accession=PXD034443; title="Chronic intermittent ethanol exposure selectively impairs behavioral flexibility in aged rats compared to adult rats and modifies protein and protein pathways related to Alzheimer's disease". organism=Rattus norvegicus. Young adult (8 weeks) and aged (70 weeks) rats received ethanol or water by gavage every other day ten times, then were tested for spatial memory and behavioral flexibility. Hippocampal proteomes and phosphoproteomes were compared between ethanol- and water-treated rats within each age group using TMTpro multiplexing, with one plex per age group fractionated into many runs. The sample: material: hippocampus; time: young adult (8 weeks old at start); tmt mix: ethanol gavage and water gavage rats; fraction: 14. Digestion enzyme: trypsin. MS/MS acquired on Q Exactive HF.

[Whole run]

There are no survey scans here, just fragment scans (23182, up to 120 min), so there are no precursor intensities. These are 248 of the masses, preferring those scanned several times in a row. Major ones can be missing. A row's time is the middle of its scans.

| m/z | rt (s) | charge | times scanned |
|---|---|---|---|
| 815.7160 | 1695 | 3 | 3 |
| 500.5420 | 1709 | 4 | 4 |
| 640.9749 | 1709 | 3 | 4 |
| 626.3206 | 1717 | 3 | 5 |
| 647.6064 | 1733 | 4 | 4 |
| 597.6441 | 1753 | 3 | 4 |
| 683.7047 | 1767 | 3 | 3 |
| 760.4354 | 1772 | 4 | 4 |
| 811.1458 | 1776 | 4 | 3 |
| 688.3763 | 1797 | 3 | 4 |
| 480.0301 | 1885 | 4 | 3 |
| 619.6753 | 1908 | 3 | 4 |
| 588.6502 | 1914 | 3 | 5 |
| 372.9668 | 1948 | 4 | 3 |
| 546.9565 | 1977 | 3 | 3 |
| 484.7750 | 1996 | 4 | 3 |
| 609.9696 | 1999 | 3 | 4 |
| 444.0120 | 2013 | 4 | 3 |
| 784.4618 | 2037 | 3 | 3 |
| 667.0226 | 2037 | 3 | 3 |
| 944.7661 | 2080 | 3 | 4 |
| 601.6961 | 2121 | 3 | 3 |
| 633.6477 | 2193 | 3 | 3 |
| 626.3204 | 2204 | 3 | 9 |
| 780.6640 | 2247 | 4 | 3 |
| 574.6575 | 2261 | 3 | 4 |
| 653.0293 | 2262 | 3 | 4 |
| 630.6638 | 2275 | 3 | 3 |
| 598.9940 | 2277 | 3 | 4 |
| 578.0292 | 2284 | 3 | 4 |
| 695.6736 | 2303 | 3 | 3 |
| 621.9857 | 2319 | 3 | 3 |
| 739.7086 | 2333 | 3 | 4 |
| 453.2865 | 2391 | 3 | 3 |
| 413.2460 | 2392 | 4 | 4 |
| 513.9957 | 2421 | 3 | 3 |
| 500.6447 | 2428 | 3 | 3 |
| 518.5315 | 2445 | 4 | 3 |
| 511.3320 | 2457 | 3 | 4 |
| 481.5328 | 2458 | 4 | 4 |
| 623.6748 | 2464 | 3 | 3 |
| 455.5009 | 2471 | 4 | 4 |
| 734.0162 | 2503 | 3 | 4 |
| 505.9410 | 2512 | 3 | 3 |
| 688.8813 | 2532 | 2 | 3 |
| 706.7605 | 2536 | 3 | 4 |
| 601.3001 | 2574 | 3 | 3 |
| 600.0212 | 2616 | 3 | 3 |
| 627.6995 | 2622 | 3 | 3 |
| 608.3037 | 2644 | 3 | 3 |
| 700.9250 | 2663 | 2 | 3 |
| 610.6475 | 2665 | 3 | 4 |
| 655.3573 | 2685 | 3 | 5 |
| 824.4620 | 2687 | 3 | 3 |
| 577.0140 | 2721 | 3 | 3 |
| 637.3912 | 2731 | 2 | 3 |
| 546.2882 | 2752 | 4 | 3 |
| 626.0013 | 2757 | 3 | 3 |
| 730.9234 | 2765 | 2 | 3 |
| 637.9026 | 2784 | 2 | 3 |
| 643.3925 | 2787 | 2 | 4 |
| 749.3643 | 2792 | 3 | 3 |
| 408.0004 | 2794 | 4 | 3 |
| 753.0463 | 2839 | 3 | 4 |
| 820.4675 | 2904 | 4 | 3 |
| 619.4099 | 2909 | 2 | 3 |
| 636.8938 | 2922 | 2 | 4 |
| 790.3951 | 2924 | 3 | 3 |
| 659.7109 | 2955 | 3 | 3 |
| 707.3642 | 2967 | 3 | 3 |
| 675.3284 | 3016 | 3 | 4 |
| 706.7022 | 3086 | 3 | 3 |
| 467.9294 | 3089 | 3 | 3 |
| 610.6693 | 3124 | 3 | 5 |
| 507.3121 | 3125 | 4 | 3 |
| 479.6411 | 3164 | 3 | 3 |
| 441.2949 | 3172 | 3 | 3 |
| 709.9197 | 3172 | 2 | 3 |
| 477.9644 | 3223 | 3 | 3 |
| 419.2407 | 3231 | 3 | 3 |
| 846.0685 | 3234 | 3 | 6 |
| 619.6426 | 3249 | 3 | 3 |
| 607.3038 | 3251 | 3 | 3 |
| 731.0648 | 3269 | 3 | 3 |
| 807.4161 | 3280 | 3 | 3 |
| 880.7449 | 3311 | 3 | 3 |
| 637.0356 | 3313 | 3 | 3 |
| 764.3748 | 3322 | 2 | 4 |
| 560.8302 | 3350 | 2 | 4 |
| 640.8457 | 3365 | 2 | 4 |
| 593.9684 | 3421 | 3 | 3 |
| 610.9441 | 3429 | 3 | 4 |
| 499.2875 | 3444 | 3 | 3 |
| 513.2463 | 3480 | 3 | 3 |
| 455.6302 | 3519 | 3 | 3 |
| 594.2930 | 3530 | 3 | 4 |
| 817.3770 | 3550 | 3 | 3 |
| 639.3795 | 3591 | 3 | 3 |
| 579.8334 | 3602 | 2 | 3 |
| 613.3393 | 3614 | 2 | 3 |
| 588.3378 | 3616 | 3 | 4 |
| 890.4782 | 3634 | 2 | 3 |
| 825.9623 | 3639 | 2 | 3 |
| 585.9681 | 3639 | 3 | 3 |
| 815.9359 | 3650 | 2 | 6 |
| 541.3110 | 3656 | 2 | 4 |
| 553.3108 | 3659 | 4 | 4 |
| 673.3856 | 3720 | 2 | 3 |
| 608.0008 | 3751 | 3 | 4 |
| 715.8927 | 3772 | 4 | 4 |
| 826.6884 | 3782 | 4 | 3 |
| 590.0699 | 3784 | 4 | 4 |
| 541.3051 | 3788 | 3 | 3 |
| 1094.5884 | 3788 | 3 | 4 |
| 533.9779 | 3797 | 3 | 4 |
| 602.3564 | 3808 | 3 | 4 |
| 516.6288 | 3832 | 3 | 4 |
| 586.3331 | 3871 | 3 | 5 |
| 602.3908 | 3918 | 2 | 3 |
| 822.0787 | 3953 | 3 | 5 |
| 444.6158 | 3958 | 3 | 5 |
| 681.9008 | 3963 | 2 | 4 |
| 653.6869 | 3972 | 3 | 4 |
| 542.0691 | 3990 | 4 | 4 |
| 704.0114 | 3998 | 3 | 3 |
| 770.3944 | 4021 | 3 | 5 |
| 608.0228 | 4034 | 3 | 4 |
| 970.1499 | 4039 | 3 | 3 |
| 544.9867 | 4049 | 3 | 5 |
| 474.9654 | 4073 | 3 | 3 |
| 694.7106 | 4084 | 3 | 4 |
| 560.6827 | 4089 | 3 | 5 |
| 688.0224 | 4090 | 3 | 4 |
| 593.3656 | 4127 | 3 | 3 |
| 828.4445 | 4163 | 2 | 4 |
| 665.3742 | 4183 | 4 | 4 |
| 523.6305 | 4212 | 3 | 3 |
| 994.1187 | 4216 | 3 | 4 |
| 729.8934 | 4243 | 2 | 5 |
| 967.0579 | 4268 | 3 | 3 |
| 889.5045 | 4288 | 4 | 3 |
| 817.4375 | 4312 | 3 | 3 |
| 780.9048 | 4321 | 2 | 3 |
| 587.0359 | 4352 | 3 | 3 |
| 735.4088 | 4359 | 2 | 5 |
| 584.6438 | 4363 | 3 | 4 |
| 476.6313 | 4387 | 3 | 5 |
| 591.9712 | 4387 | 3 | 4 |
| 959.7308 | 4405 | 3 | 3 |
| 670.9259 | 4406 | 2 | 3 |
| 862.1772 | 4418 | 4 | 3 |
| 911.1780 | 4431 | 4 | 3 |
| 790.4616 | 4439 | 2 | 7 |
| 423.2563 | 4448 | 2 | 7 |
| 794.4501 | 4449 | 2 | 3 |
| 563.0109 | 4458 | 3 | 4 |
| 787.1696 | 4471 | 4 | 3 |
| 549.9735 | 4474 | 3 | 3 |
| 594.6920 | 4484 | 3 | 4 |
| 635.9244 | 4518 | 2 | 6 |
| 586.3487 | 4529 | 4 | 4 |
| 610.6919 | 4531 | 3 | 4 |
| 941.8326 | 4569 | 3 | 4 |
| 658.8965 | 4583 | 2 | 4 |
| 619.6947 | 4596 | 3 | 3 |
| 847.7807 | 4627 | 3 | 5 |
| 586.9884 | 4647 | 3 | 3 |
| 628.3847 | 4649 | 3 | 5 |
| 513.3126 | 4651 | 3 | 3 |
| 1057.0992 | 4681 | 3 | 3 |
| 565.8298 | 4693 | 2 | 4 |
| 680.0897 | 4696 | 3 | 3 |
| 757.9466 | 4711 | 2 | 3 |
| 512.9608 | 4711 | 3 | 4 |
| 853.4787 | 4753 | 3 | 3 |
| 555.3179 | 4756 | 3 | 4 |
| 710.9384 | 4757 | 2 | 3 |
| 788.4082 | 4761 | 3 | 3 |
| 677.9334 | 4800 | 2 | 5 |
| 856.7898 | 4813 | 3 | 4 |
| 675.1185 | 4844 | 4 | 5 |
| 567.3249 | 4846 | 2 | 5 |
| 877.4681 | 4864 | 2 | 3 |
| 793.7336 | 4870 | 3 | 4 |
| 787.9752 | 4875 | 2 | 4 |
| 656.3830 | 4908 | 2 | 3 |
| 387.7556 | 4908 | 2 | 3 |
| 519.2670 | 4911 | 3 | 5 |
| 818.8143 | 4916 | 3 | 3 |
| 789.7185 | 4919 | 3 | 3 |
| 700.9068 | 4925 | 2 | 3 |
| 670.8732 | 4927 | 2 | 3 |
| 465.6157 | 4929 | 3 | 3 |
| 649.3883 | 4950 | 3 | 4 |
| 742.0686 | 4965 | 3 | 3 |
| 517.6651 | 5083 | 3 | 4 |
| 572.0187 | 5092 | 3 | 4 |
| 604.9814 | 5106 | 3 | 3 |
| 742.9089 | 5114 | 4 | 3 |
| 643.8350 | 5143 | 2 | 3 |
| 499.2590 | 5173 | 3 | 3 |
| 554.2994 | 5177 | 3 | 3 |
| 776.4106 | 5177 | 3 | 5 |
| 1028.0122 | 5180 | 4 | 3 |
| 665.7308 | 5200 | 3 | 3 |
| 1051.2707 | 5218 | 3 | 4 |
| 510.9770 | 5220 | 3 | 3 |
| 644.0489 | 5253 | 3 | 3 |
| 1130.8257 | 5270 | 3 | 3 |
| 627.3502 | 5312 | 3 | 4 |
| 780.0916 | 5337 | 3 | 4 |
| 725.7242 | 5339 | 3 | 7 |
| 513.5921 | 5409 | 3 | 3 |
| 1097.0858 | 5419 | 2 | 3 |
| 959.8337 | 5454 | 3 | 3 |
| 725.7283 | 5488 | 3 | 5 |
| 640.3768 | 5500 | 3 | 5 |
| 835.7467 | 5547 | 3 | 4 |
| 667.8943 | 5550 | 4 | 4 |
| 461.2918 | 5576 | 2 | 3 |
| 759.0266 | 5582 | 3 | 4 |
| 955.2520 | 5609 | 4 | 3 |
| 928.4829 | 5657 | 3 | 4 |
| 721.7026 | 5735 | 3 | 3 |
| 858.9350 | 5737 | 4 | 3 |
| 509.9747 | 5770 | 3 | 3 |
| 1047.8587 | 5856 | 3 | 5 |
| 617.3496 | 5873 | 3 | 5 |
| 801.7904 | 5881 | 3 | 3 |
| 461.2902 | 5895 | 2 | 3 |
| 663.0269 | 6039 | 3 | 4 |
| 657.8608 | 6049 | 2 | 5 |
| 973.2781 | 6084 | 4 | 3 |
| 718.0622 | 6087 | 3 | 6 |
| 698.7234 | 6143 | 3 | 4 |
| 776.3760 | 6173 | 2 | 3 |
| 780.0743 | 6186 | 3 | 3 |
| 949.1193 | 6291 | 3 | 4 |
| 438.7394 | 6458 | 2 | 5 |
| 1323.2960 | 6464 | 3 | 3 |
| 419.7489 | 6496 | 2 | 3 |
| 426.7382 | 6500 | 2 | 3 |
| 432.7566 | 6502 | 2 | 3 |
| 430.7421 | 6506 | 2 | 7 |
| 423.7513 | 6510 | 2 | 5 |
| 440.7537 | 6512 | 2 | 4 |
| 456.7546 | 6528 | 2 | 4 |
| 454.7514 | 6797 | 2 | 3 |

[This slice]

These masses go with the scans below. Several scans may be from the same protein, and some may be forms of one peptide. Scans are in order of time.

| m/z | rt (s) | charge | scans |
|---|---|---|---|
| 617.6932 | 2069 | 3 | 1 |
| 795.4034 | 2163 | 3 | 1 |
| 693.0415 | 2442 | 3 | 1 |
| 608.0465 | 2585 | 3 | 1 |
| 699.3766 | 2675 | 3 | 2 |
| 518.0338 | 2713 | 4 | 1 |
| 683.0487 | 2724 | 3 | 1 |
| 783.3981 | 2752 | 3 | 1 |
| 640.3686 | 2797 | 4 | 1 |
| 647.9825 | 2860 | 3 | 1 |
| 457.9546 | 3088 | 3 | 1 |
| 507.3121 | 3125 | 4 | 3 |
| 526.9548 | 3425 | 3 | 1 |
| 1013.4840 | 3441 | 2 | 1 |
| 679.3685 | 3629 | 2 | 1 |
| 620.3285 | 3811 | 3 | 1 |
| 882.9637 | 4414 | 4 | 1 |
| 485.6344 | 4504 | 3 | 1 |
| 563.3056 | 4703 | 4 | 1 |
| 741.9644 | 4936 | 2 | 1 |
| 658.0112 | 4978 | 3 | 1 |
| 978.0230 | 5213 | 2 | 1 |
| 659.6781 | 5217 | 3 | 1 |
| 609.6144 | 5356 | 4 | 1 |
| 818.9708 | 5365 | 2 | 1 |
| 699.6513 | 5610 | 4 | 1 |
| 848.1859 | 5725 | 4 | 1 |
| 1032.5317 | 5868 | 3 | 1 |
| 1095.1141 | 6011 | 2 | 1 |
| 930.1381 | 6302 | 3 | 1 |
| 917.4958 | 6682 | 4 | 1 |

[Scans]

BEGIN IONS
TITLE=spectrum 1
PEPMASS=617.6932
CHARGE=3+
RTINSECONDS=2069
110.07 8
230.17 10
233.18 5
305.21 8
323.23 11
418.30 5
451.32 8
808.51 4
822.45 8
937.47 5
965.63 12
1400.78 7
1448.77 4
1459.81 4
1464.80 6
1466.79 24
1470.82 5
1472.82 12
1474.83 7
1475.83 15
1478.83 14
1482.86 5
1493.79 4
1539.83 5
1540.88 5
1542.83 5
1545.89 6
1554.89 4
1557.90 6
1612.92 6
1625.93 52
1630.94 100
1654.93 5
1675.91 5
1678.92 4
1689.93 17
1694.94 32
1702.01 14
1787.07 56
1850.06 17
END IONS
Possible sequences:
  (+304.21)-LK(+304.21)DC(+57.02)M(+15.99)QK(+304.21) - 90%
Protein: Microtubule-actin cross-linking factor 1 (Macf1, D3ZHV2)
Ions assigned: tag ion 305.21; b1 418.30; y1 451.32; y4-64 822.45; y5-64 937.47; b3 965.63; b6 1400.78

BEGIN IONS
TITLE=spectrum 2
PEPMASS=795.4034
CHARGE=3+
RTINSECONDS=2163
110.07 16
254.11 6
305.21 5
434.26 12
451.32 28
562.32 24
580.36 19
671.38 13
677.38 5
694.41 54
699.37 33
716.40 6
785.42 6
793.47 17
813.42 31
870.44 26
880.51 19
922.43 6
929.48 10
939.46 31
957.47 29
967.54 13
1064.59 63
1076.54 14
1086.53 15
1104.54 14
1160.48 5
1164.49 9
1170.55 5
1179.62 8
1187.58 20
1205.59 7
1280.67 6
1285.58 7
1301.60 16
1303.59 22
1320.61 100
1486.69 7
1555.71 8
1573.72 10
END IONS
Possible sequences:
  (+304.21)-EQHNGSFTDPSSVNEK(+304.21) - 99%
Protein: Vacuole membrane protein 1 (Vmp1, Q91ZQ0)
Ions assigned: H immonium 110.07; tag ion 305.21; b1 434.26; y1 451.32; b2 562.32; y2 580.36; a3 671.38; y3-17 677.38; y3 694.41; b3 699.37; a4 785.42; y4 793.47; b4 813.42; b5 870.44; y5 880.51; a6 929.48; b6-18 939.46; b6 957.47; y6 967.54; y7 1064.59; a7 1076.54; b7-18 1086.53; b7 1104.54; y8 1179.62; b8-18 1187.58; b8 1205.59; y9 1280.67; b9-17 1303.59; b9 1320.61; b11-18 1486.69; b12-18 1573.72

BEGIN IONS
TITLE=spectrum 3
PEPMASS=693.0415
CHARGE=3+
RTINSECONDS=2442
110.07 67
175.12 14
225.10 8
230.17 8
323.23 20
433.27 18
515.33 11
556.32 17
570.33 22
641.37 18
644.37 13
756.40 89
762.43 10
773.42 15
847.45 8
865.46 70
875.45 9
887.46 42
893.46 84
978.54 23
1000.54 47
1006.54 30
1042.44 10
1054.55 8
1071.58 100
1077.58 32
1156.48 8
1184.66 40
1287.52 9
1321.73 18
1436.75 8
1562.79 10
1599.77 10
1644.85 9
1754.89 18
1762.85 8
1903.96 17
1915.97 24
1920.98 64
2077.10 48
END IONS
Possible sequences:
  (+304.21)-QHADHLALNEEIINR - 99%
Protein: Microtubule-actin cross-linking factor 1 (Macf1, D3ZHV2)
Ions assigned: H immonium 110.07; y1 175.12; b1 433.27; y4 515.33; b2 570.33; b3 641.37; y5 644.37; b4 756.40; y6 773.42; a5 865.46; b5-18 875.45; y7 887.46; b5 893.46; a6 978.54; y8 1000.54; b6 1006.54; y9-17 1054.55; y9 1071.58; b7 1077.58; y10 1184.66; y11 1321.73; y12 1436.75; b11 1562.79; y14 1644.85; precursor 2077.10

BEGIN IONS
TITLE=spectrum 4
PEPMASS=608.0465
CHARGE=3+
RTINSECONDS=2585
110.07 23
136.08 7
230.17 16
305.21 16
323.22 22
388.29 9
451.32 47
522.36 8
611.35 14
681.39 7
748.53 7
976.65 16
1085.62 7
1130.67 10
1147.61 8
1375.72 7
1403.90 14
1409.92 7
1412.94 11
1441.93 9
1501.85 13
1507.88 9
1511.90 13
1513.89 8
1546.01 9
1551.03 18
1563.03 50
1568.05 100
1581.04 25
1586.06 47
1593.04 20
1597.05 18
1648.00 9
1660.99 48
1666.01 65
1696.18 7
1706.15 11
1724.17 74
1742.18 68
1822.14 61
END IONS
Possible sequences:
  (+304.21)-K(+304.21)YTELQK(+304.21) - 90%
Protein: Outer kinetochore KNL1 complex subunit ZWINT (Zwint, Q8VIL3)
Ions assigned: Y immonium 136.08; tag ion 305.21; y1 451.32; y6 1085.62; b4 1130.67

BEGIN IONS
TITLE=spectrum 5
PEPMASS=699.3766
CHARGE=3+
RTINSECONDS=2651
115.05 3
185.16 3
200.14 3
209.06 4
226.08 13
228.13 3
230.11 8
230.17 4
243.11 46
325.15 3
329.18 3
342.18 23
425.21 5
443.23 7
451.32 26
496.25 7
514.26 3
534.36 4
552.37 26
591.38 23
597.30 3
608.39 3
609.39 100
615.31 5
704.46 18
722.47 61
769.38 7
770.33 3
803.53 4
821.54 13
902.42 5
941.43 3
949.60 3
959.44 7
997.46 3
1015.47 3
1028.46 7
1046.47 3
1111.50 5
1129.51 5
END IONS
Possible sequences:
  NQVTATTADGSTQVIGTK(+304.21) - 99%
Protein: Dihydrolipoyl dehydrogenase, mitochondrial (Dld, Q6P6R2)
Ions assigned: internal-QV-28 200.14; b2-17 226.08; internal-QV 228.13; internal-TQ 230.11; b2 243.11; b3-17 325.15; internal-QVT 329.18; b3 342.18; b4-18 425.21; b4 443.23; y1 451.32; b5-18 496.25; b5 514.26; y2-18 534.36; y2 552.37; y3-18 591.38; b6-18 597.30; y3 609.39; b6 615.31; y4-18 704.46; y4 722.47; b8-18 769.38; y5-18 803.53; y5 821.54; b9 902.42; b10-18 941.43; y6 949.60; b10 959.44; b11-18 1028.46; b11 1046.47; b12-18 1129.51

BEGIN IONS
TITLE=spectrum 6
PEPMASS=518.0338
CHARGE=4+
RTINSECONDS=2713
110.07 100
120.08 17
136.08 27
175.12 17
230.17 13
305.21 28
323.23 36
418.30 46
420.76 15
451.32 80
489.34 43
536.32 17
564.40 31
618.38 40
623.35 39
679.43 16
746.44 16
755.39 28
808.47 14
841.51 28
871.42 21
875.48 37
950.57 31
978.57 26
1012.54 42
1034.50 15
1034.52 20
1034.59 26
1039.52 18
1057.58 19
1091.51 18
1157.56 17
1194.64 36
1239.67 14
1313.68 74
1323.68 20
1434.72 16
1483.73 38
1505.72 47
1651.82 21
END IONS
Possible sequences:
  (+304.21)-IAEQEHVQEDLK(+304.21) with a sodium ion in place of a proton (+21.982 Da); the site is not settled - 90%
Protein: Microtubule-actin cross-linking factor 1 (Macf1, D3ZHV2)
Ions assigned: H immonium 110.07; tag ion 305.21; b1 418.30; y1 451.32; b2 489.34; y2 564.40; b3 618.38; y3 679.43; b4 746.44; b5 875.48; b6 1012.54; y6 1057.58; y7 1194.64; b8 1239.67; y8 1323.68; y9-17 1434.72; b10 1505.72; y11 1651.82

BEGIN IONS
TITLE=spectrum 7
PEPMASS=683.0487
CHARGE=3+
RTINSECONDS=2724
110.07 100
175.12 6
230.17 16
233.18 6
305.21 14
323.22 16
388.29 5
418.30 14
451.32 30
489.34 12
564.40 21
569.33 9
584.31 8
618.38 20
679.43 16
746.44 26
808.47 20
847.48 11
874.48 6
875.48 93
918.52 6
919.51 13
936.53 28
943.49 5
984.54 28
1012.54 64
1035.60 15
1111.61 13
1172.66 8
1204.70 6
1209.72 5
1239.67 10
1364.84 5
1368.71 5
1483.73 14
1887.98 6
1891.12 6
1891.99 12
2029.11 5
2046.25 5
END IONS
Against scan 6, this peptide measures about 21.98 Da lighter. Recurring here: that scan's b3, b4, b5, b6, b8, y1, y2 and y3. Moved by the same mass: that scan's b10 to 1483.73, y6 to 1035.60, y7 to 1172.66.
Possible sequences:
  (+304.21)-IAEQEHVQEDLK(+304.21) - 99%
Protein: Microtubule-actin cross-linking factor 1 (Macf1, D3ZHV2)
Ions assigned: H immonium 110.07; tag ion 305.21; b1 418.30; y1 451.32; b2 489.34; y2 564.40; b3 618.38; y3 679.43; b4 746.44; y4 808.47; a5 847.48; b5 875.48; y5-18 918.52; y5-17 919.51; y5 936.53; a6 984.54; b6 1012.54; y6 1035.60; b7 1111.61; y7 1172.66; b8 1239.67; b9 1368.71; b10 1483.73

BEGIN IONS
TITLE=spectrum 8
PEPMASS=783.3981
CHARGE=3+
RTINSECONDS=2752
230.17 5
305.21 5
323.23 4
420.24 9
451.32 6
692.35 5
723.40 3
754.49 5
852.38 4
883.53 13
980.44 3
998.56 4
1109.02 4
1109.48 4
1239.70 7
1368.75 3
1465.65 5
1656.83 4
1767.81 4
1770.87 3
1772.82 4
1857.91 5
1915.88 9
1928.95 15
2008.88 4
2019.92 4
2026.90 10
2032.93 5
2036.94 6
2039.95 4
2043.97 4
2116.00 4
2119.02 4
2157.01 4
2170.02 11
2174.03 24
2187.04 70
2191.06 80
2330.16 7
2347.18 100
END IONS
Possible sequences:
  (+304.21)-DASNC(+57.02)QEQLDEFRK(+304.21) - 99%
Protein: Microtubule-actin cross-linking factor 1 (Macf1, D3ZHV2)
Ions assigned: tag ion 305.21; b1 420.24; y1 451.32; b4 692.35; y3 754.49; b5 852.38; y4 883.53; b6 980.44; y5 998.56; b7 1109.48; y7 1239.70; y8 1368.75; b10 1465.65; y10 1656.83; y11 1770.87; y12 1857.91; y13 1928.95

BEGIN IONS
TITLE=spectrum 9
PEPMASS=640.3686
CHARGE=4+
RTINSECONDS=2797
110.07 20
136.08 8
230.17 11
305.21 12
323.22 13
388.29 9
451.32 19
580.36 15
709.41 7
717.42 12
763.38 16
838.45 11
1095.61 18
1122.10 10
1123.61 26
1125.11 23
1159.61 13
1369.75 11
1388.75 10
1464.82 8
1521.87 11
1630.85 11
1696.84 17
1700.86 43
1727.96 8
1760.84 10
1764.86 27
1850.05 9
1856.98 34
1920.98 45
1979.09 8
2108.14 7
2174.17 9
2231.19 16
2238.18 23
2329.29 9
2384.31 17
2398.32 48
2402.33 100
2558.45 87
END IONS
Possible sequences:
  (+304.21)-RLEEEEK(+304.21)VVEEEK(+304.21) - 90%
Protein: Microtubule-actin cross-linking factor 1 (Macf1, D3ZHV2)
Ions assigned: tag ion 305.21; y1 451.32; y2 580.36; y3 709.41; y4 838.45; b10 1850.05; b11 1979.09; b12 2108.14; precursor 2558.45

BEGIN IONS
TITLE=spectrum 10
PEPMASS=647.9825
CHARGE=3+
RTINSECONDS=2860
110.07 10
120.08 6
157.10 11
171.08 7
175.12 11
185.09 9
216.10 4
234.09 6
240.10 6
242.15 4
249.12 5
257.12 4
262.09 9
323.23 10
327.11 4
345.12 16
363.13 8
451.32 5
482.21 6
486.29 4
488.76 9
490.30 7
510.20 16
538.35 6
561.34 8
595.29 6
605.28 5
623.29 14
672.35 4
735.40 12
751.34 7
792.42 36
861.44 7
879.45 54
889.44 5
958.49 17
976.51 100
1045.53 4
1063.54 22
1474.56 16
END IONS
Possible sequences:
  C(+57.02)TTFLQQSPSGSSATTLR - 99%
Protein: Microtubule-actin cross-linking factor 1 (Macf1, D3ZHV2)
Ions assigned: F immonium 120.08; internal-SP-28 157.10; y1 175.12; internal-SP 185.09; internal-QS 216.10; a2 234.09; internal-LQ 242.15; internal-TF 249.12; internal-QQ 257.12; b2 262.09; b3-18 345.12; b3 363.13; a4 482.21; y10^2 488.76; y4 490.30; b4 510.20; y5 561.34; a5 595.29; b5-18 605.28; b5 623.29; y7 735.40; b6 751.34; y8 792.42; y9-18 861.44; y9 879.45; y10-18 958.49; y10 976.51; y11-18 1045.53; y11 1063.54

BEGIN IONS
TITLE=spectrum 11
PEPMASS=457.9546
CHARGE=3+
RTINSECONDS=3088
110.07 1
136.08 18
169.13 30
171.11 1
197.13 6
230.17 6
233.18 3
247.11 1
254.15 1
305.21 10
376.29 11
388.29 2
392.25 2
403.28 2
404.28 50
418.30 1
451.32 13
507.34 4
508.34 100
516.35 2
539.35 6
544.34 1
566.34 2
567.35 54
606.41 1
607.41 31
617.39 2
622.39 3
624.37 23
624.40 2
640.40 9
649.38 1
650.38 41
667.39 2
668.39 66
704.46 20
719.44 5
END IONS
Possible sequences:
  (+304.21)-VYTPVGK(+304.21) - 99%
Protein: Aminopeptidase (Npepps, F1M9V7)
Ions assigned: Y immonium 136.08; internal-PV-28 169.13; internal-PV 197.13; internal-PVG 254.15; tag ion 305.21; a1 376.29; b1 404.28; y1 451.32; y2 508.34; a2 539.35; b2 567.35; y3 607.41; a3 640.40; b3-18 650.38; b3 668.39; y4 704.46

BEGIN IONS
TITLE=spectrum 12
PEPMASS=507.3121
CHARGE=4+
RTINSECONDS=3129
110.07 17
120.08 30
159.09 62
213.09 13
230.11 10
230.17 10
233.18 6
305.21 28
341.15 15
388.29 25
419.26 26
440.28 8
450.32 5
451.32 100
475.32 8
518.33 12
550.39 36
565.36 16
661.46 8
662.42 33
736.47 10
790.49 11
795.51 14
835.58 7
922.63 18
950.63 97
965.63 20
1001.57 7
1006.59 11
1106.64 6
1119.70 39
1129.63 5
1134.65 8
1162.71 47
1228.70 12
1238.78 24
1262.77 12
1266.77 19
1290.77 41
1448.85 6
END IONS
Possible sequences:
  (+304.21)-NVK(+304.21)PDQWVK(+304.21) - 99%
Protein: Aminopeptidase (Npepps, F1M9V7)
Ions assigned: W immonium 159.09; internal-PD 213.09; tag ion 305.21; internal-PDQ 341.15; b1 419.26; y1 451.32; b2 518.33; y2 550.39; y3 736.47; a3 922.63; b3 950.63; b5 1162.71; a6 1262.77; b6 1290.77

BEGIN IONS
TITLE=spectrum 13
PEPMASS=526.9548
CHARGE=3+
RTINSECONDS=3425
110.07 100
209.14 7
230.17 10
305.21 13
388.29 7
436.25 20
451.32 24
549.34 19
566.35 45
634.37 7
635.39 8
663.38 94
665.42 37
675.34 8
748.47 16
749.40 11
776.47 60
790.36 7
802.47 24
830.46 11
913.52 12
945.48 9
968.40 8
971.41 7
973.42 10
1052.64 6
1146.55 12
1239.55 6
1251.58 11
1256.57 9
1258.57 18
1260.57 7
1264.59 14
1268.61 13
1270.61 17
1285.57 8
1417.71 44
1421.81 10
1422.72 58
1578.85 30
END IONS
Possible sequences:
  (+304.21)-TIDDLEDK(+304.21) plus a sodium ion in place of a proton (+21.982 Da), site not determined - 40%
  something else - 60%
Protein: Tropomyosin alpha-3 chain (Tpm3, Q63610), if the peptide is right
Ions assigned: tag ion 305.21; y1 451.32; y2 566.35; b3 634.37; b4 749.40; y4 830.46; y5 945.48; precursor 1578.85

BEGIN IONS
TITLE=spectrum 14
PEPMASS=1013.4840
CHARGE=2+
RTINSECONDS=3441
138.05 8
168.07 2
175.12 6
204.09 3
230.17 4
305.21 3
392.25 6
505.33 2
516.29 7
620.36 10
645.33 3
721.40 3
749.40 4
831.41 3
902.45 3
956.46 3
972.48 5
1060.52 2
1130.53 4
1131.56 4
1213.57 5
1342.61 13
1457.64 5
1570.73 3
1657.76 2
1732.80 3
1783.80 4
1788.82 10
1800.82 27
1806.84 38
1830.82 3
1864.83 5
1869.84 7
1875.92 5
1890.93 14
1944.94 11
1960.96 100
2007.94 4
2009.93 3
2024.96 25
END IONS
Possible sequences:
  (+304.21)-SIDEM(+15.99)NNAWENLNR - 90%
Protein: Microtubule-actin cross-linking factor 1 (Macf1, D3ZHV2)
Ions assigned: y1 175.12; tag ion 305.21; b1 392.25; b2 505.33; y4 516.29; b3 620.36; y5 645.33; a4 721.40; b4 749.40; y6 831.41; y7 902.45; b7-64 1060.52; y9 1130.53; b8-64 1131.56; y10-64 1213.57; y11-64 1342.61; y12-64 1457.64; y13-64 1570.73

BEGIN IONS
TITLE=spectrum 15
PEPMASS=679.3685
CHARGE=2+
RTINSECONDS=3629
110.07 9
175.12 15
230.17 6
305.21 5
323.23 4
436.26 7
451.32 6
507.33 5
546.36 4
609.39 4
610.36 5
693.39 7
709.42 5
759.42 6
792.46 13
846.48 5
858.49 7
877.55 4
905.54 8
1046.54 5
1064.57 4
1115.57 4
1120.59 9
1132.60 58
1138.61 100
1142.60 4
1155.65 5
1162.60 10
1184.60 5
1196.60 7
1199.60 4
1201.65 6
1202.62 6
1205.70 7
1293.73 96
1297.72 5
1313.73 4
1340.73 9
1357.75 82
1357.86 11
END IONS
Possible sequences:
  (+304.21)-MVGTVIM(+15.99)MR - 45%
  (+304.21)-MVGTVIMM(+15.99)R - 40%
Localization is not certain.
Protein: Hippocalcin-like protein 4 (Hpcal4, P35332)
Ions assigned under the best match: y1 175.12; tag ion 305.21; b1 436.26; a2 507.33; b4 693.39; y7-64 759.42; b5 792.46; y8-64 858.49; a6 877.55; b6 905.54

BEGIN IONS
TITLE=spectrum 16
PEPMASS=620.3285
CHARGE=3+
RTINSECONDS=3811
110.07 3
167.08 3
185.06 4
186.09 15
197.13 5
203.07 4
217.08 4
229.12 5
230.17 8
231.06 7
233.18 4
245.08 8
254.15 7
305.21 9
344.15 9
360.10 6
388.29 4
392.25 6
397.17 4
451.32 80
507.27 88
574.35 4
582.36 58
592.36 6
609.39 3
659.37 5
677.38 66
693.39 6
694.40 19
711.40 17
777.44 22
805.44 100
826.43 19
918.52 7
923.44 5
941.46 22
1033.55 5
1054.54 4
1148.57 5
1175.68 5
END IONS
Possible sequences:
  (+304.21)-SDLGQLDDEMK(+304.21) - 99%
Protein: Microtubule-actin cross-linking factor 1 (Macf1, D3ZHV2)
Ions assigned: internal-GQ 186.09; internal-DD-28 203.07; internal-DE-28 217.08; internal-DL 229.12; internal-DD 231.06; internal-DE 245.08; tag ion 305.21; internal-LDD 344.15; internal-DDE 360.10; b1 392.25; y1 451.32; b2 507.27; y2 582.36; a3 592.36; b4-18 659.37; b4 677.38; y3-18 693.39; y3 711.40; a5 777.44; b5 805.44; y4 826.43; b6 918.52; y5-18 923.44; y5 941.46; b7 1033.55; y6 1054.54; b8 1148.57

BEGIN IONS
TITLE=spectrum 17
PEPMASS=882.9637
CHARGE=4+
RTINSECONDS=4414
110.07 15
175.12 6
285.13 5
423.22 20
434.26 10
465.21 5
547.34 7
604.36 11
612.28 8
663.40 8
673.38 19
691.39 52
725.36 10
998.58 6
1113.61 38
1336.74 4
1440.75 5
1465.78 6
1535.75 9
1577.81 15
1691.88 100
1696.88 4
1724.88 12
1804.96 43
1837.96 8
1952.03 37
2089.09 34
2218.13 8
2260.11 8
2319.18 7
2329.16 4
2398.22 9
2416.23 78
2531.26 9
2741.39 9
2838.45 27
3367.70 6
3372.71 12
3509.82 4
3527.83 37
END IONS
Possible sequences:
  (+304.21)-EIGSPPLDPTEHFLPEEEK(+304.21)LTEQER - 99%
Protein: KIF-binding protein (Kifbp, Q4G074)
Ions assigned: H immonium 110.07; y1 175.12; internal-HF 285.13; internal-PPLD 423.22; b1 434.26; internal-PTEH 465.21; b2 547.34; b3 604.36; internal-PTEHF 612.28; a4 663.40; b4-18 673.38; b4 691.39; internal-PTEHFL 725.36; b7 998.58; b8 1113.61; y8 1336.74; b11 1440.75; y9 1465.78; b12 1577.81; y11 1691.88; a13 1696.88; b13 1724.88; y12 1804.96; b14 1837.96; y13 1952.03; y14 2089.09; y15 2218.13; y16 2319.18; y17-18 2398.22; y17 2416.23; y18 2531.26; y20 2741.39; y21 2838.45

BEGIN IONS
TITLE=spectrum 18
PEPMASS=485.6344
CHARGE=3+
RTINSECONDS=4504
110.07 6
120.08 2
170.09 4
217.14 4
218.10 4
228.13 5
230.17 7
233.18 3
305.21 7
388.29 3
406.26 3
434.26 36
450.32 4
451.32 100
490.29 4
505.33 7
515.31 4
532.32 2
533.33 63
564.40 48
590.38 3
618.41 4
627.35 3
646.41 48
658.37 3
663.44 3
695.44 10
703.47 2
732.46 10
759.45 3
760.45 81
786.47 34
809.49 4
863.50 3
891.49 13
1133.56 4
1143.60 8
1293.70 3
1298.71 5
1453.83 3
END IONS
Possible sequences:
  (+304.21)-EVLNMLK(+304.21) - 99%
Protein: Golgi apparatus protein 1 (Glg1, Q62638)
Ions assigned: internal-LN 228.13; tag ion 305.21; a1 406.26; b1 434.26; y1 451.32; a2 505.33; b2-18 515.31; b2 533.33; y2 564.40; a3 618.41; b3 646.41; y3 695.44; a4 732.46; b4 760.45; y4 809.49; a5 863.50; b5 891.49

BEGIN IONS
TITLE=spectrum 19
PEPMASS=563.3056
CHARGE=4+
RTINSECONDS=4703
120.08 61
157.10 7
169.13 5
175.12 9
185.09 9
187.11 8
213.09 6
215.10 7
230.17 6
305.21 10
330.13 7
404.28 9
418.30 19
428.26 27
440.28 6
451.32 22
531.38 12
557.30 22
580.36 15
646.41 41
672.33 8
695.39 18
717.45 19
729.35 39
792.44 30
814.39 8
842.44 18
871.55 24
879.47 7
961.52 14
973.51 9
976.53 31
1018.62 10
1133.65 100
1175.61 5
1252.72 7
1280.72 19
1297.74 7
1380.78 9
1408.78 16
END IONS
Possible sequences:
  (+304.21)-LLDAEDVDVPSPDEK(+304.21) - 99%
Protein: Microtubule-actin cross-linking factor 1 (Macf1, D3ZHV2)
Ions assigned: tag ion 305.21; internal-DVD 330.13; b1 418.30; y1 451.32; b2 531.38; y2 580.36; b3 646.41; y3 695.39; b4 717.45; y4 792.44; y5 879.47; b6 961.52; y6 976.53; b8 1175.61

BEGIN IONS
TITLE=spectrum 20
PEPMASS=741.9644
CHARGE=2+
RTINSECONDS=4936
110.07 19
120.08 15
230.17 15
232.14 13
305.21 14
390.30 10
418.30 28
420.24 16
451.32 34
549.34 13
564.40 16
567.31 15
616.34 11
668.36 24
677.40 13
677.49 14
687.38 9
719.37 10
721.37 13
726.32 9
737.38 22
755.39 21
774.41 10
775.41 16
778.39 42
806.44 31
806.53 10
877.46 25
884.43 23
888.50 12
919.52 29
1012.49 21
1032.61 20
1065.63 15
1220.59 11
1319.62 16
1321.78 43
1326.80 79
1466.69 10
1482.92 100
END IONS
Possible sequences:
  (+304.21)-LMQELLK(+304.21) - 99%
Protein: MMS19 nucleotide excision repair protein (Mms19, M0R6T4)
Ions assigned: tag ion 305.21; a1 390.30; b1 418.30; y1 451.32; b2 549.34; y2 564.40; b3 677.40; y3 677.49; b4 806.44; y4 806.53; b5 919.52; b6 1032.61; y6 1065.63; precursor 1482.92

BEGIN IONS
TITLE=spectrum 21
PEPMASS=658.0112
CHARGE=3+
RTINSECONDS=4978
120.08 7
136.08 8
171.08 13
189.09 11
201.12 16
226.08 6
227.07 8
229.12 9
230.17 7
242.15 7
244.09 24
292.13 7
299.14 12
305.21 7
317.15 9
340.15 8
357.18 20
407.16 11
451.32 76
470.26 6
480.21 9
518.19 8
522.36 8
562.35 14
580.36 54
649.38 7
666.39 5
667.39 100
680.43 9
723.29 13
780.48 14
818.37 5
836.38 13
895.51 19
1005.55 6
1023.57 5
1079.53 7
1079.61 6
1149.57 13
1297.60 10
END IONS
Possible sequences:
  STQYQDLLQDLSEK(+304.21) - 99%
Protein: Microtubule-actin cross-linking factor 1 (Macf1, D3ZHV2)
Ions assigned: Y immonium 136.08; b2-18 171.08; b2 189.09; internal-LS 201.12; internal-DL 229.12; internal-LQ 242.15; internal-QD 244.09; internal-QY 292.13; b3-18 299.14; tag ion 305.21; b3 317.15; internal-QDL 357.18; internal-YQD 407.16; y1 451.32; internal-QDLL 470.26; b4 480.21; y2-18 562.35; y2 580.36; y3-18 649.38; y3 667.39; b6 723.29; y4 780.48; b7-18 818.37; b7 836.38; y5 895.51; y6-18 1005.55; y6 1023.57

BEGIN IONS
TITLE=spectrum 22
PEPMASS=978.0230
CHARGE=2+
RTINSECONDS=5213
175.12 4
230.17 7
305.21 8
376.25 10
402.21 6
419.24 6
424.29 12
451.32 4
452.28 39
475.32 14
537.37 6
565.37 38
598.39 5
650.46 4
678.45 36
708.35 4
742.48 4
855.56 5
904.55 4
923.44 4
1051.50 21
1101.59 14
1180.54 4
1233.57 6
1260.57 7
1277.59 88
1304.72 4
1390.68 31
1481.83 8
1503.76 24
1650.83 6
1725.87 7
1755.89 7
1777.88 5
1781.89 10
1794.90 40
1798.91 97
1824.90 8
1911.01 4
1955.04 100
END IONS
Possible sequences:
  (+304.21)-FILPEGASQGMTPFR - 99%
Protein: Microtubule-actin cross-linking factor 1 (Macf1, D3ZHV2)
Ions assigned: y1 175.12; tag ion 305.21; y3-17 402.21; y3 419.24; a1 424.29; b1 452.28; a2 537.37; b2 565.37; a3 650.46; b3 678.45; y6 708.35; b5 904.55; y8 923.44; y10 1051.50; y11 1180.54; y12-17 1260.57; y12 1277.59; b10 1304.72; y13 1390.68; y14 1503.76; precursor 1955.04

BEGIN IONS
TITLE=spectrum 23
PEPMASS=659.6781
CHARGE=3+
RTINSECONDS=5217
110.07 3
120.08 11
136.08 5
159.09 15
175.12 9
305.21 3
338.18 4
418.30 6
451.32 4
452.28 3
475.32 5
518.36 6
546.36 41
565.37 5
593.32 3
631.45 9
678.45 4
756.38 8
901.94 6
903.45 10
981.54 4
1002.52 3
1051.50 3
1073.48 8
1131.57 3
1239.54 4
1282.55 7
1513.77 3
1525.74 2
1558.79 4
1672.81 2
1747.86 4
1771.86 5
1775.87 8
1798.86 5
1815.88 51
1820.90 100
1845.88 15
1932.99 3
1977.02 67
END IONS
Possible sequences:
  (+304.21)-FILPEGASQGMTPFR + a sodium ion in place of a proton (+21.982 Da) (site open) - 40%
  something else - 60%
Protein: Microtubule-actin cross-linking factor 1 (Macf1, D3ZHV2), if the peptide is right
Ions assigned: F immonium 120.08; y1 175.12; tag ion 305.21; b1 452.28; b2 565.37; b3 678.45; y10 1051.50; y12-17 1282.55; y14 1525.74; b12 1558.79; precursor 1977.02

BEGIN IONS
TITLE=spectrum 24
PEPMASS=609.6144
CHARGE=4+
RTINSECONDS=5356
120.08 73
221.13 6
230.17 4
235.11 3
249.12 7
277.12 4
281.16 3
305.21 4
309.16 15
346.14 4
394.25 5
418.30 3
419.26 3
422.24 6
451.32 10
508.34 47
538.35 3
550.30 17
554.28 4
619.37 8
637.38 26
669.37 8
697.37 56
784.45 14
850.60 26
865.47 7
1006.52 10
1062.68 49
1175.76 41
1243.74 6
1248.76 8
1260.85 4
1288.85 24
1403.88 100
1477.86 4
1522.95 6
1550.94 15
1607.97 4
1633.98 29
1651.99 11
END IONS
Possible sequences:
  (+304.21)-LK(+304.21)PDLLDFTFEGK(+304.21) - 99%
Protein: Aminopeptidase (Npepps, F1M9V7)
Ions assigned: F immonium 120.08; internal-FT-28 221.13; internal-FT 249.12; internal-FE 277.12; tag ion 305.21; b1 418.30; y1 451.32; y2 508.34; internal-PDLLD 554.28; y3-18 619.37; y3 637.38; y4 784.45; b2 850.60; b4 1062.68; b5 1175.76; a6 1260.85; b6 1288.85; b7 1403.88; a8 1522.95; b8 1550.94; b9-18 1633.98; b9 1651.99

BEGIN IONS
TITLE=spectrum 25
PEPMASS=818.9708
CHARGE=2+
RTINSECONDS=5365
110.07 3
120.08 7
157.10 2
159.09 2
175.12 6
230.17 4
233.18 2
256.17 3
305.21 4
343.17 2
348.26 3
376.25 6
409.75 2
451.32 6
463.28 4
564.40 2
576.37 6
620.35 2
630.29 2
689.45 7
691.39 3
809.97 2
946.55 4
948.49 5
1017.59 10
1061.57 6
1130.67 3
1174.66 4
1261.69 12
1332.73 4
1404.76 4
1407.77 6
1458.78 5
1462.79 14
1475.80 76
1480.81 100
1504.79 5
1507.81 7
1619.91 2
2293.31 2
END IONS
Possible sequences:
  (+304.21)-ASLLEQALFNAR - 99%
Protein: Microtubule-actin cross-linking factor 1 (Macf1, D3ZHV2)
Ions assigned: F immonium 120.08; y1 175.12; tag ion 305.21; y3-17 343.17; a1 348.26; b1 376.25; b2 463.28; b3 576.37; y5 620.35; b4 689.45; y6 691.39; precursor-18^2 809.97; b6 946.55; y8 948.49; b7 1017.59; y9 1061.57; b8 1130.67; y10 1174.66; y11 1261.69

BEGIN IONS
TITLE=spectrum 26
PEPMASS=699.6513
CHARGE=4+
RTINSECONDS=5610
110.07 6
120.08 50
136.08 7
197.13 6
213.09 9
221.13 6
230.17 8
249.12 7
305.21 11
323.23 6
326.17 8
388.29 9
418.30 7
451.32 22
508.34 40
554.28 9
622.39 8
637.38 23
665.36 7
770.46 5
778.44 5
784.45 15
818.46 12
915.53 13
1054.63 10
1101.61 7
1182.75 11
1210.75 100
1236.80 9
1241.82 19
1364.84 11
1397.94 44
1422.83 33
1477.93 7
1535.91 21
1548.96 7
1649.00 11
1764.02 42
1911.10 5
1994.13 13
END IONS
Relative to scan 24, this peptide measures about 360.15 Da heavier. Recurring here: that scan's y1, y2, y3 and y4. Shifted by that mass: that scan's b1 to 778.44 (b4 here), b2 to 1210.75 (b5 here), b4 to 1422.83 (b7 here), b5 to 1535.91 (b8 here), b6 to 1649.00 (b9 here).
Possible sequences:
  (+304.21)-SLC(+57.02)LK(+304.21)PDLLDFTFEGK(+304.21) - 99%
Protein: Aminopeptidase (Npepps, F1M9V7)
Ions assigned: F immonium 120.08; internal-PD 213.09; internal-FT-28 221.13; internal-FT 249.12; tag ion 305.21; internal-PDL 326.17; y1 451.32; y2 508.34; internal-PDLLD 554.28; y3 637.38; b3 665.36; b4 778.44; y4 784.45; a5 1182.75; b5 1210.75; b7 1422.83; b8 1535.91; b9 1649.00; b10 1764.02; b11 1911.10; b12-18 1994.13

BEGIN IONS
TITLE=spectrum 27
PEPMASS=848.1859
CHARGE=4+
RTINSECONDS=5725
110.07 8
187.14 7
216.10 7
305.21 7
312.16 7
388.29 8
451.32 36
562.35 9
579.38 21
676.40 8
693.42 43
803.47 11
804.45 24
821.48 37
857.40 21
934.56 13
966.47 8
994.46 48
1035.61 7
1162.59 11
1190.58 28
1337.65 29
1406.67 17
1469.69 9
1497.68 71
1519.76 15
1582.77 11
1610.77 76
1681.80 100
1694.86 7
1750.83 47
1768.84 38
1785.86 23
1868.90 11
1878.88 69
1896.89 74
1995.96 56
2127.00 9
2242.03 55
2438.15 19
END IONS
Possible sequences:
  (+304.21)-EMYEHPVFC(+57.02)LASQVMDLTIQNQK(+304.21) - 99%
Protein: Calcium dependent secretion activator (Cadps, A0A8I6B2G7)
Ions assigned: H immonium 110.07; internal-SQ 216.10; tag ion 305.21; y1 451.32; y2-17 562.35; y2 579.38; y3-17 676.40; y3 693.42; y4-18 803.47; y4-17 804.45; y4 821.48; b4 857.40; y5 934.56; a5 966.47; b5 994.46; y6 1035.61; a7 1162.59; b7 1190.58; b8 1337.65; a9 1469.69; b9 1497.68; a10 1582.77; b10 1610.77; b11 1681.80; b12-18 1750.83; b12 1768.84; a13 1868.90; b13-18 1878.88; b13 1896.89; b14 1995.96; b15 2127.00; b16 2242.03; b18-18 2438.15

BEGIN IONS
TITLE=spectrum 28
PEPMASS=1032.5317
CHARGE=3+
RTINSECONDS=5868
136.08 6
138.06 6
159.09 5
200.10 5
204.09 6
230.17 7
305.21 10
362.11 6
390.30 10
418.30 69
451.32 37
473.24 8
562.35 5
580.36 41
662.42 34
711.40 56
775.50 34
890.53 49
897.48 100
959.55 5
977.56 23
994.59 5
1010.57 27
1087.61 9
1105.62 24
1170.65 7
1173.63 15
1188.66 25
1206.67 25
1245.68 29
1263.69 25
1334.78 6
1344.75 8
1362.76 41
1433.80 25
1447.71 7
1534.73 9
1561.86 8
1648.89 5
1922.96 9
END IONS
Possible sequences:
  (+304.21)-LPFLDSQTGVAQSNC(+57.02)YIWMEK(+304.21) - 99%
Protein: Double PHD fingers 2 (Dpf2, A0ABK0LDI8)
Ions assigned: Y immonium 136.08; W immonium 159.09; internal-AQ 200.10; tag ion 305.21; internal-SNC(+57.02) 362.11; a1 390.30; b1 418.30; y1 451.32; internal-PFLD 473.24; y2-18 562.35; y2 580.36; b3 662.42; y3 711.40; b4 775.50; b5 890.53; y4 897.48; b6-18 959.55; b6 977.56; y5 1010.57; b7-18 1087.61; b7 1105.62; y6 1173.63; b8-18 1188.66; b8 1206.67; b9-18 1245.68; b9 1263.69; b10-18 1344.75; b10 1362.76; b11 1433.80; y8 1447.71; y9 1534.73; b12 1561.86; b13 1648.89; b15 1922.96

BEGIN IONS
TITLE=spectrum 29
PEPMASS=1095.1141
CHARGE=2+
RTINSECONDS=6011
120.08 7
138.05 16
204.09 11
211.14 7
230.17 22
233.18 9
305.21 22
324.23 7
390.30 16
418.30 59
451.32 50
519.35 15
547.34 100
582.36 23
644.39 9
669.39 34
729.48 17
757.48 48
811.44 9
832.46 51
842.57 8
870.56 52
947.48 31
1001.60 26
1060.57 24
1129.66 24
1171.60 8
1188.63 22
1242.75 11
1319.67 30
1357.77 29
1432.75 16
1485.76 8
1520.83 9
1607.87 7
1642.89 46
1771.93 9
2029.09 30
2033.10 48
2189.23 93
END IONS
Possible sequences:
  (+304.21)-LEPLLMQLDYSMK(+304.21) - 99%
Protein: Reticulophagy regulator 2 (Retreg2, Q3MHU5)
Ions assigned: internal-PL 211.14; tag ion 305.21; internal-PLL 324.23; a1 390.30; b1 418.30; y1 451.32; a2 519.35; b2 547.34; y2 582.36; b3 644.39; y3 669.39; a4 729.48; b4 757.48; y4 832.46; a5 842.57; b5 870.56; y5 947.48; b6 1001.60; y6 1060.57; b7 1129.66; y7-17 1171.60; y7 1188.63; b8 1242.75; y8 1319.67; b9 1357.77; y9 1432.75; b10 1520.83; b11 1607.87; y11 1642.89; y12 1771.93; precursor 2189.23

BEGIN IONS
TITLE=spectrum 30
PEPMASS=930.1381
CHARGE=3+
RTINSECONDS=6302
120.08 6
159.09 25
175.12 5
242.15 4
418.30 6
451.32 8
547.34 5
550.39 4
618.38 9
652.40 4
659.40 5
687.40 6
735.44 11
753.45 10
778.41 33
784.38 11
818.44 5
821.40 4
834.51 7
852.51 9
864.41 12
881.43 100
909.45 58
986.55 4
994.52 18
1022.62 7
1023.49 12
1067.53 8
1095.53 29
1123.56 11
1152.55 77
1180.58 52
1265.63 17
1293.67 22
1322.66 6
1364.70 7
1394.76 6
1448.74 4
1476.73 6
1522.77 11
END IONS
Possible sequences:
  (+304.21)-IEAC(+57.02)MWGIGTAIGELPPYFMAR isolated at M+1 - 99%
Protein: Vacuole membrane protein 1 (Vmp1, Q91ZQ0)
Ions assigned: F immonium 120.08; W immonium 159.09; y1 175.12; internal-AIG 242.15; b1 418.30; b2 547.34; b3 618.38; b4 778.41; y6 784.38; y7-17 864.41; y7 881.43; b5 909.45; y8 994.52; a6 1067.53; b6 1095.53; y9 1123.56; b7 1152.55; y10 1180.58; b8 1265.63; y11 1293.67; b9 1322.66; y12 1364.70; y13-17 1448.74; b11-18 1476.73; y14 1522.77

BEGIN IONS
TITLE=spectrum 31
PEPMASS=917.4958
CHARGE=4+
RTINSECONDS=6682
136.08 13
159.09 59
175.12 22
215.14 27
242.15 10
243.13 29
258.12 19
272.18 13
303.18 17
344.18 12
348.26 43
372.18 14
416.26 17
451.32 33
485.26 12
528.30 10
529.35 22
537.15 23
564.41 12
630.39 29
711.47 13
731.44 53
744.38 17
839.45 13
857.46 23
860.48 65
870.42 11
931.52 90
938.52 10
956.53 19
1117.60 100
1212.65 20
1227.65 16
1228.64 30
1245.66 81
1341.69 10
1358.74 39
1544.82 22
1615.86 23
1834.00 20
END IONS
Possible sequences:
  LETALSELVANAELLEELLAWIQWAETTLIQR - 99%
Protein: Microtubule-actin cross-linking factor 1 (Macf1, D3ZHV2)
Ions assigned: W immonium 159.09; y1 175.12; a2 215.14; internal-IQ 242.15; b2 243.13; internal-AW 258.12; y2 303.18; b3 344.18; internal-LEE 372.18; y3 416.26; internal-ELLE 485.26; b5 528.30; y4 529.35; y5 630.39; y6 731.44; b7 744.38; b8-18 839.45; b8 857.46; y7 860.48; y8 931.52; b9-18 938.52; b9 956.53; y9 1117.60; b12 1212.65; y10-18 1227.65; y10-17 1228.64; y10 1245.66; b13 1341.69; y11 1358.74; y12 1544.82; y13 1615.86

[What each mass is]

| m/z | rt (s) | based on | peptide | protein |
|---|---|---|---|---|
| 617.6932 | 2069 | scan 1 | (+304.21)-LK(+304.21)DC(+57.02)M(+15.99)QK(+304.21) | Macf1 |
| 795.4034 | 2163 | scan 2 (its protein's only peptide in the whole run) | (+304.21)-EQHNGSFTDPSSVNEK(+304.21) | Vmp1 (rests on one peptide) |
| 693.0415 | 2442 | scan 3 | (+304.21)-QHADHLALNEEIINR | Macf1 |
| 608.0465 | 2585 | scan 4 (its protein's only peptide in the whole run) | (+304.21)-K(+304.21)YTELQK(+304.21) | Zwint (rests on one peptide) |
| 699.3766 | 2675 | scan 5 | NQVTATTADGSTQVIGTK(+304.21) | Dld |
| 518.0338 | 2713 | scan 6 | (+304.21)-IAEQEHVQEDLK(+304.21) with a sodium ion in place of a proton (+21.982 Da); the site is not settled | Macf1 |
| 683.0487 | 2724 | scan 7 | (+304.21)-IAEQEHVQEDLK(+304.21) | Macf1 |
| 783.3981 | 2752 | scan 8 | (+304.21)-DASNC(+57.02)QEQLDEFRK(+304.21) | Macf1 |
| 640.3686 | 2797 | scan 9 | (+304.21)-RLEEEEK(+304.21)VVEEEK(+304.21) | Macf1 |
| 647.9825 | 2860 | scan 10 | C(+57.02)TTFLQQSPSGSSATTLR | Macf1 |
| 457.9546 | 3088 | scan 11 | (+304.21)-VYTPVGK(+304.21) | Npepps |
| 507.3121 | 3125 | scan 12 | (+304.21)-NVK(+304.21)PDQWVK(+304.21) | Npepps |
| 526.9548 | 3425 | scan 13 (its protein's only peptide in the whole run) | (+304.21)-TIDDLEDK(+304.21) plus a sodium ion in place of a proton (+21.982 Da), site not determined (only a guess) | Tpm3, if the peptide is right (rests on one peptide) |
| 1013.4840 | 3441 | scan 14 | (+304.21)-SIDEM(+15.99)NNAWENLNR | Macf1 |
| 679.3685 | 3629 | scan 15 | (+304.21)-MVGTVIM(+15.99)MR (site uncertain) | Hpcal4 |
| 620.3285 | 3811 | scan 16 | (+304.21)-SDLGQLDDEMK(+304.21) | Macf1 |
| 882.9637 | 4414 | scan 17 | (+304.21)-EIGSPPLDPTEHFLPEEEK(+304.21)LTEQER | Kifbp |
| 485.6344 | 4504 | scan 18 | (+304.21)-EVLNMLK(+304.21) | Glg1 |
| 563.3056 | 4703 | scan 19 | (+304.21)-LLDAEDVDVPSPDEK(+304.21) | Macf1 |
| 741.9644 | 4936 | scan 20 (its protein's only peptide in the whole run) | (+304.21)-LMQELLK(+304.21) | Mms19 (rests on one peptide) |
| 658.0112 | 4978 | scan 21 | STQYQDLLQDLSEK(+304.21) | Macf1 |
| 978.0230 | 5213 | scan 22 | (+304.21)-FILPEGASQGMTPFR | Macf1 |
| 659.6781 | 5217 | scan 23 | (+304.21)-FILPEGASQGMTPFR with a sodium ion in place of a proton (+21.982 Da) (unlocalised) (only a guess) | Macf1, if the peptide is right |
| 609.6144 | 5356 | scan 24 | (+304.21)-LK(+304.21)PDLLDFTFEGK(+304.21) | Npepps |
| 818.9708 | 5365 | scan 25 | (+304.21)-ASLLEQALFNAR | Macf1 |
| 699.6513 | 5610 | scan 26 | (+304.21)-SLC(+57.02)LK(+304.21)PDLLDFTFEGK(+304.21) | Npepps |
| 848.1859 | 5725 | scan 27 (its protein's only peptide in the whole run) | (+304.21)-EMYEHPVFC(+57.02)LASQVMDLTIQNQK(+304.21) | Cadps (rests on one peptide) |
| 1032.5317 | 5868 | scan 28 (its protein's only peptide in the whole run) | (+304.21)-LPFLDSQTGVAQSNC(+57.02)YIWMEK(+304.21) | Dpf2 (rests on one peptide) |
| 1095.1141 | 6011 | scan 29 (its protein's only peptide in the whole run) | (+304.21)-LEPLLMQLDYSMK(+304.21) | Retreg2 (rests on one peptide) |
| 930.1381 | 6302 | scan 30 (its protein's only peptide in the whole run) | (+304.21)-IEAC(+57.02)MWGIGTAIGELPPYFMAR isolated at M+1 | Vmp1 (rests on one peptide) |
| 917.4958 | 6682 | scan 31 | LETALSELVANAELLEELLAWIQWAETTLIQR | Macf1 |

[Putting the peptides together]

- Scans 1, 3, 6, 7, 8, 9, 10, 14, 16, 19, 21, 22, 25 and 31: 13 peptides of Microtubule-actin cross-linking factor 1 (Macf1, D3ZHV2). These scans cover residues 270-284, 1091-1102, 1115-1132, 1412-1424, 2254-2267, 2623-2636, 2669-2679, 2836-2842, 3487-3498, 3534-3548, 4128-4141, 4915-4946 and 5244-5258 of its 5430 residues. Scan 23 may belong here too.
- Scans 2 and 30: 2 peptides of Vacuole membrane protein 1 (Vmp1, Q91ZQ0). These scans cover residues 18-33 and 189-210 of its 406 residues.
- Scans 11, 12, 24 and 26: 4 peptides of Aminopeptidase (Npepps, F1M9V7). These scans cover residues 65-80, 269-275 and 573-581 of its 920 residues.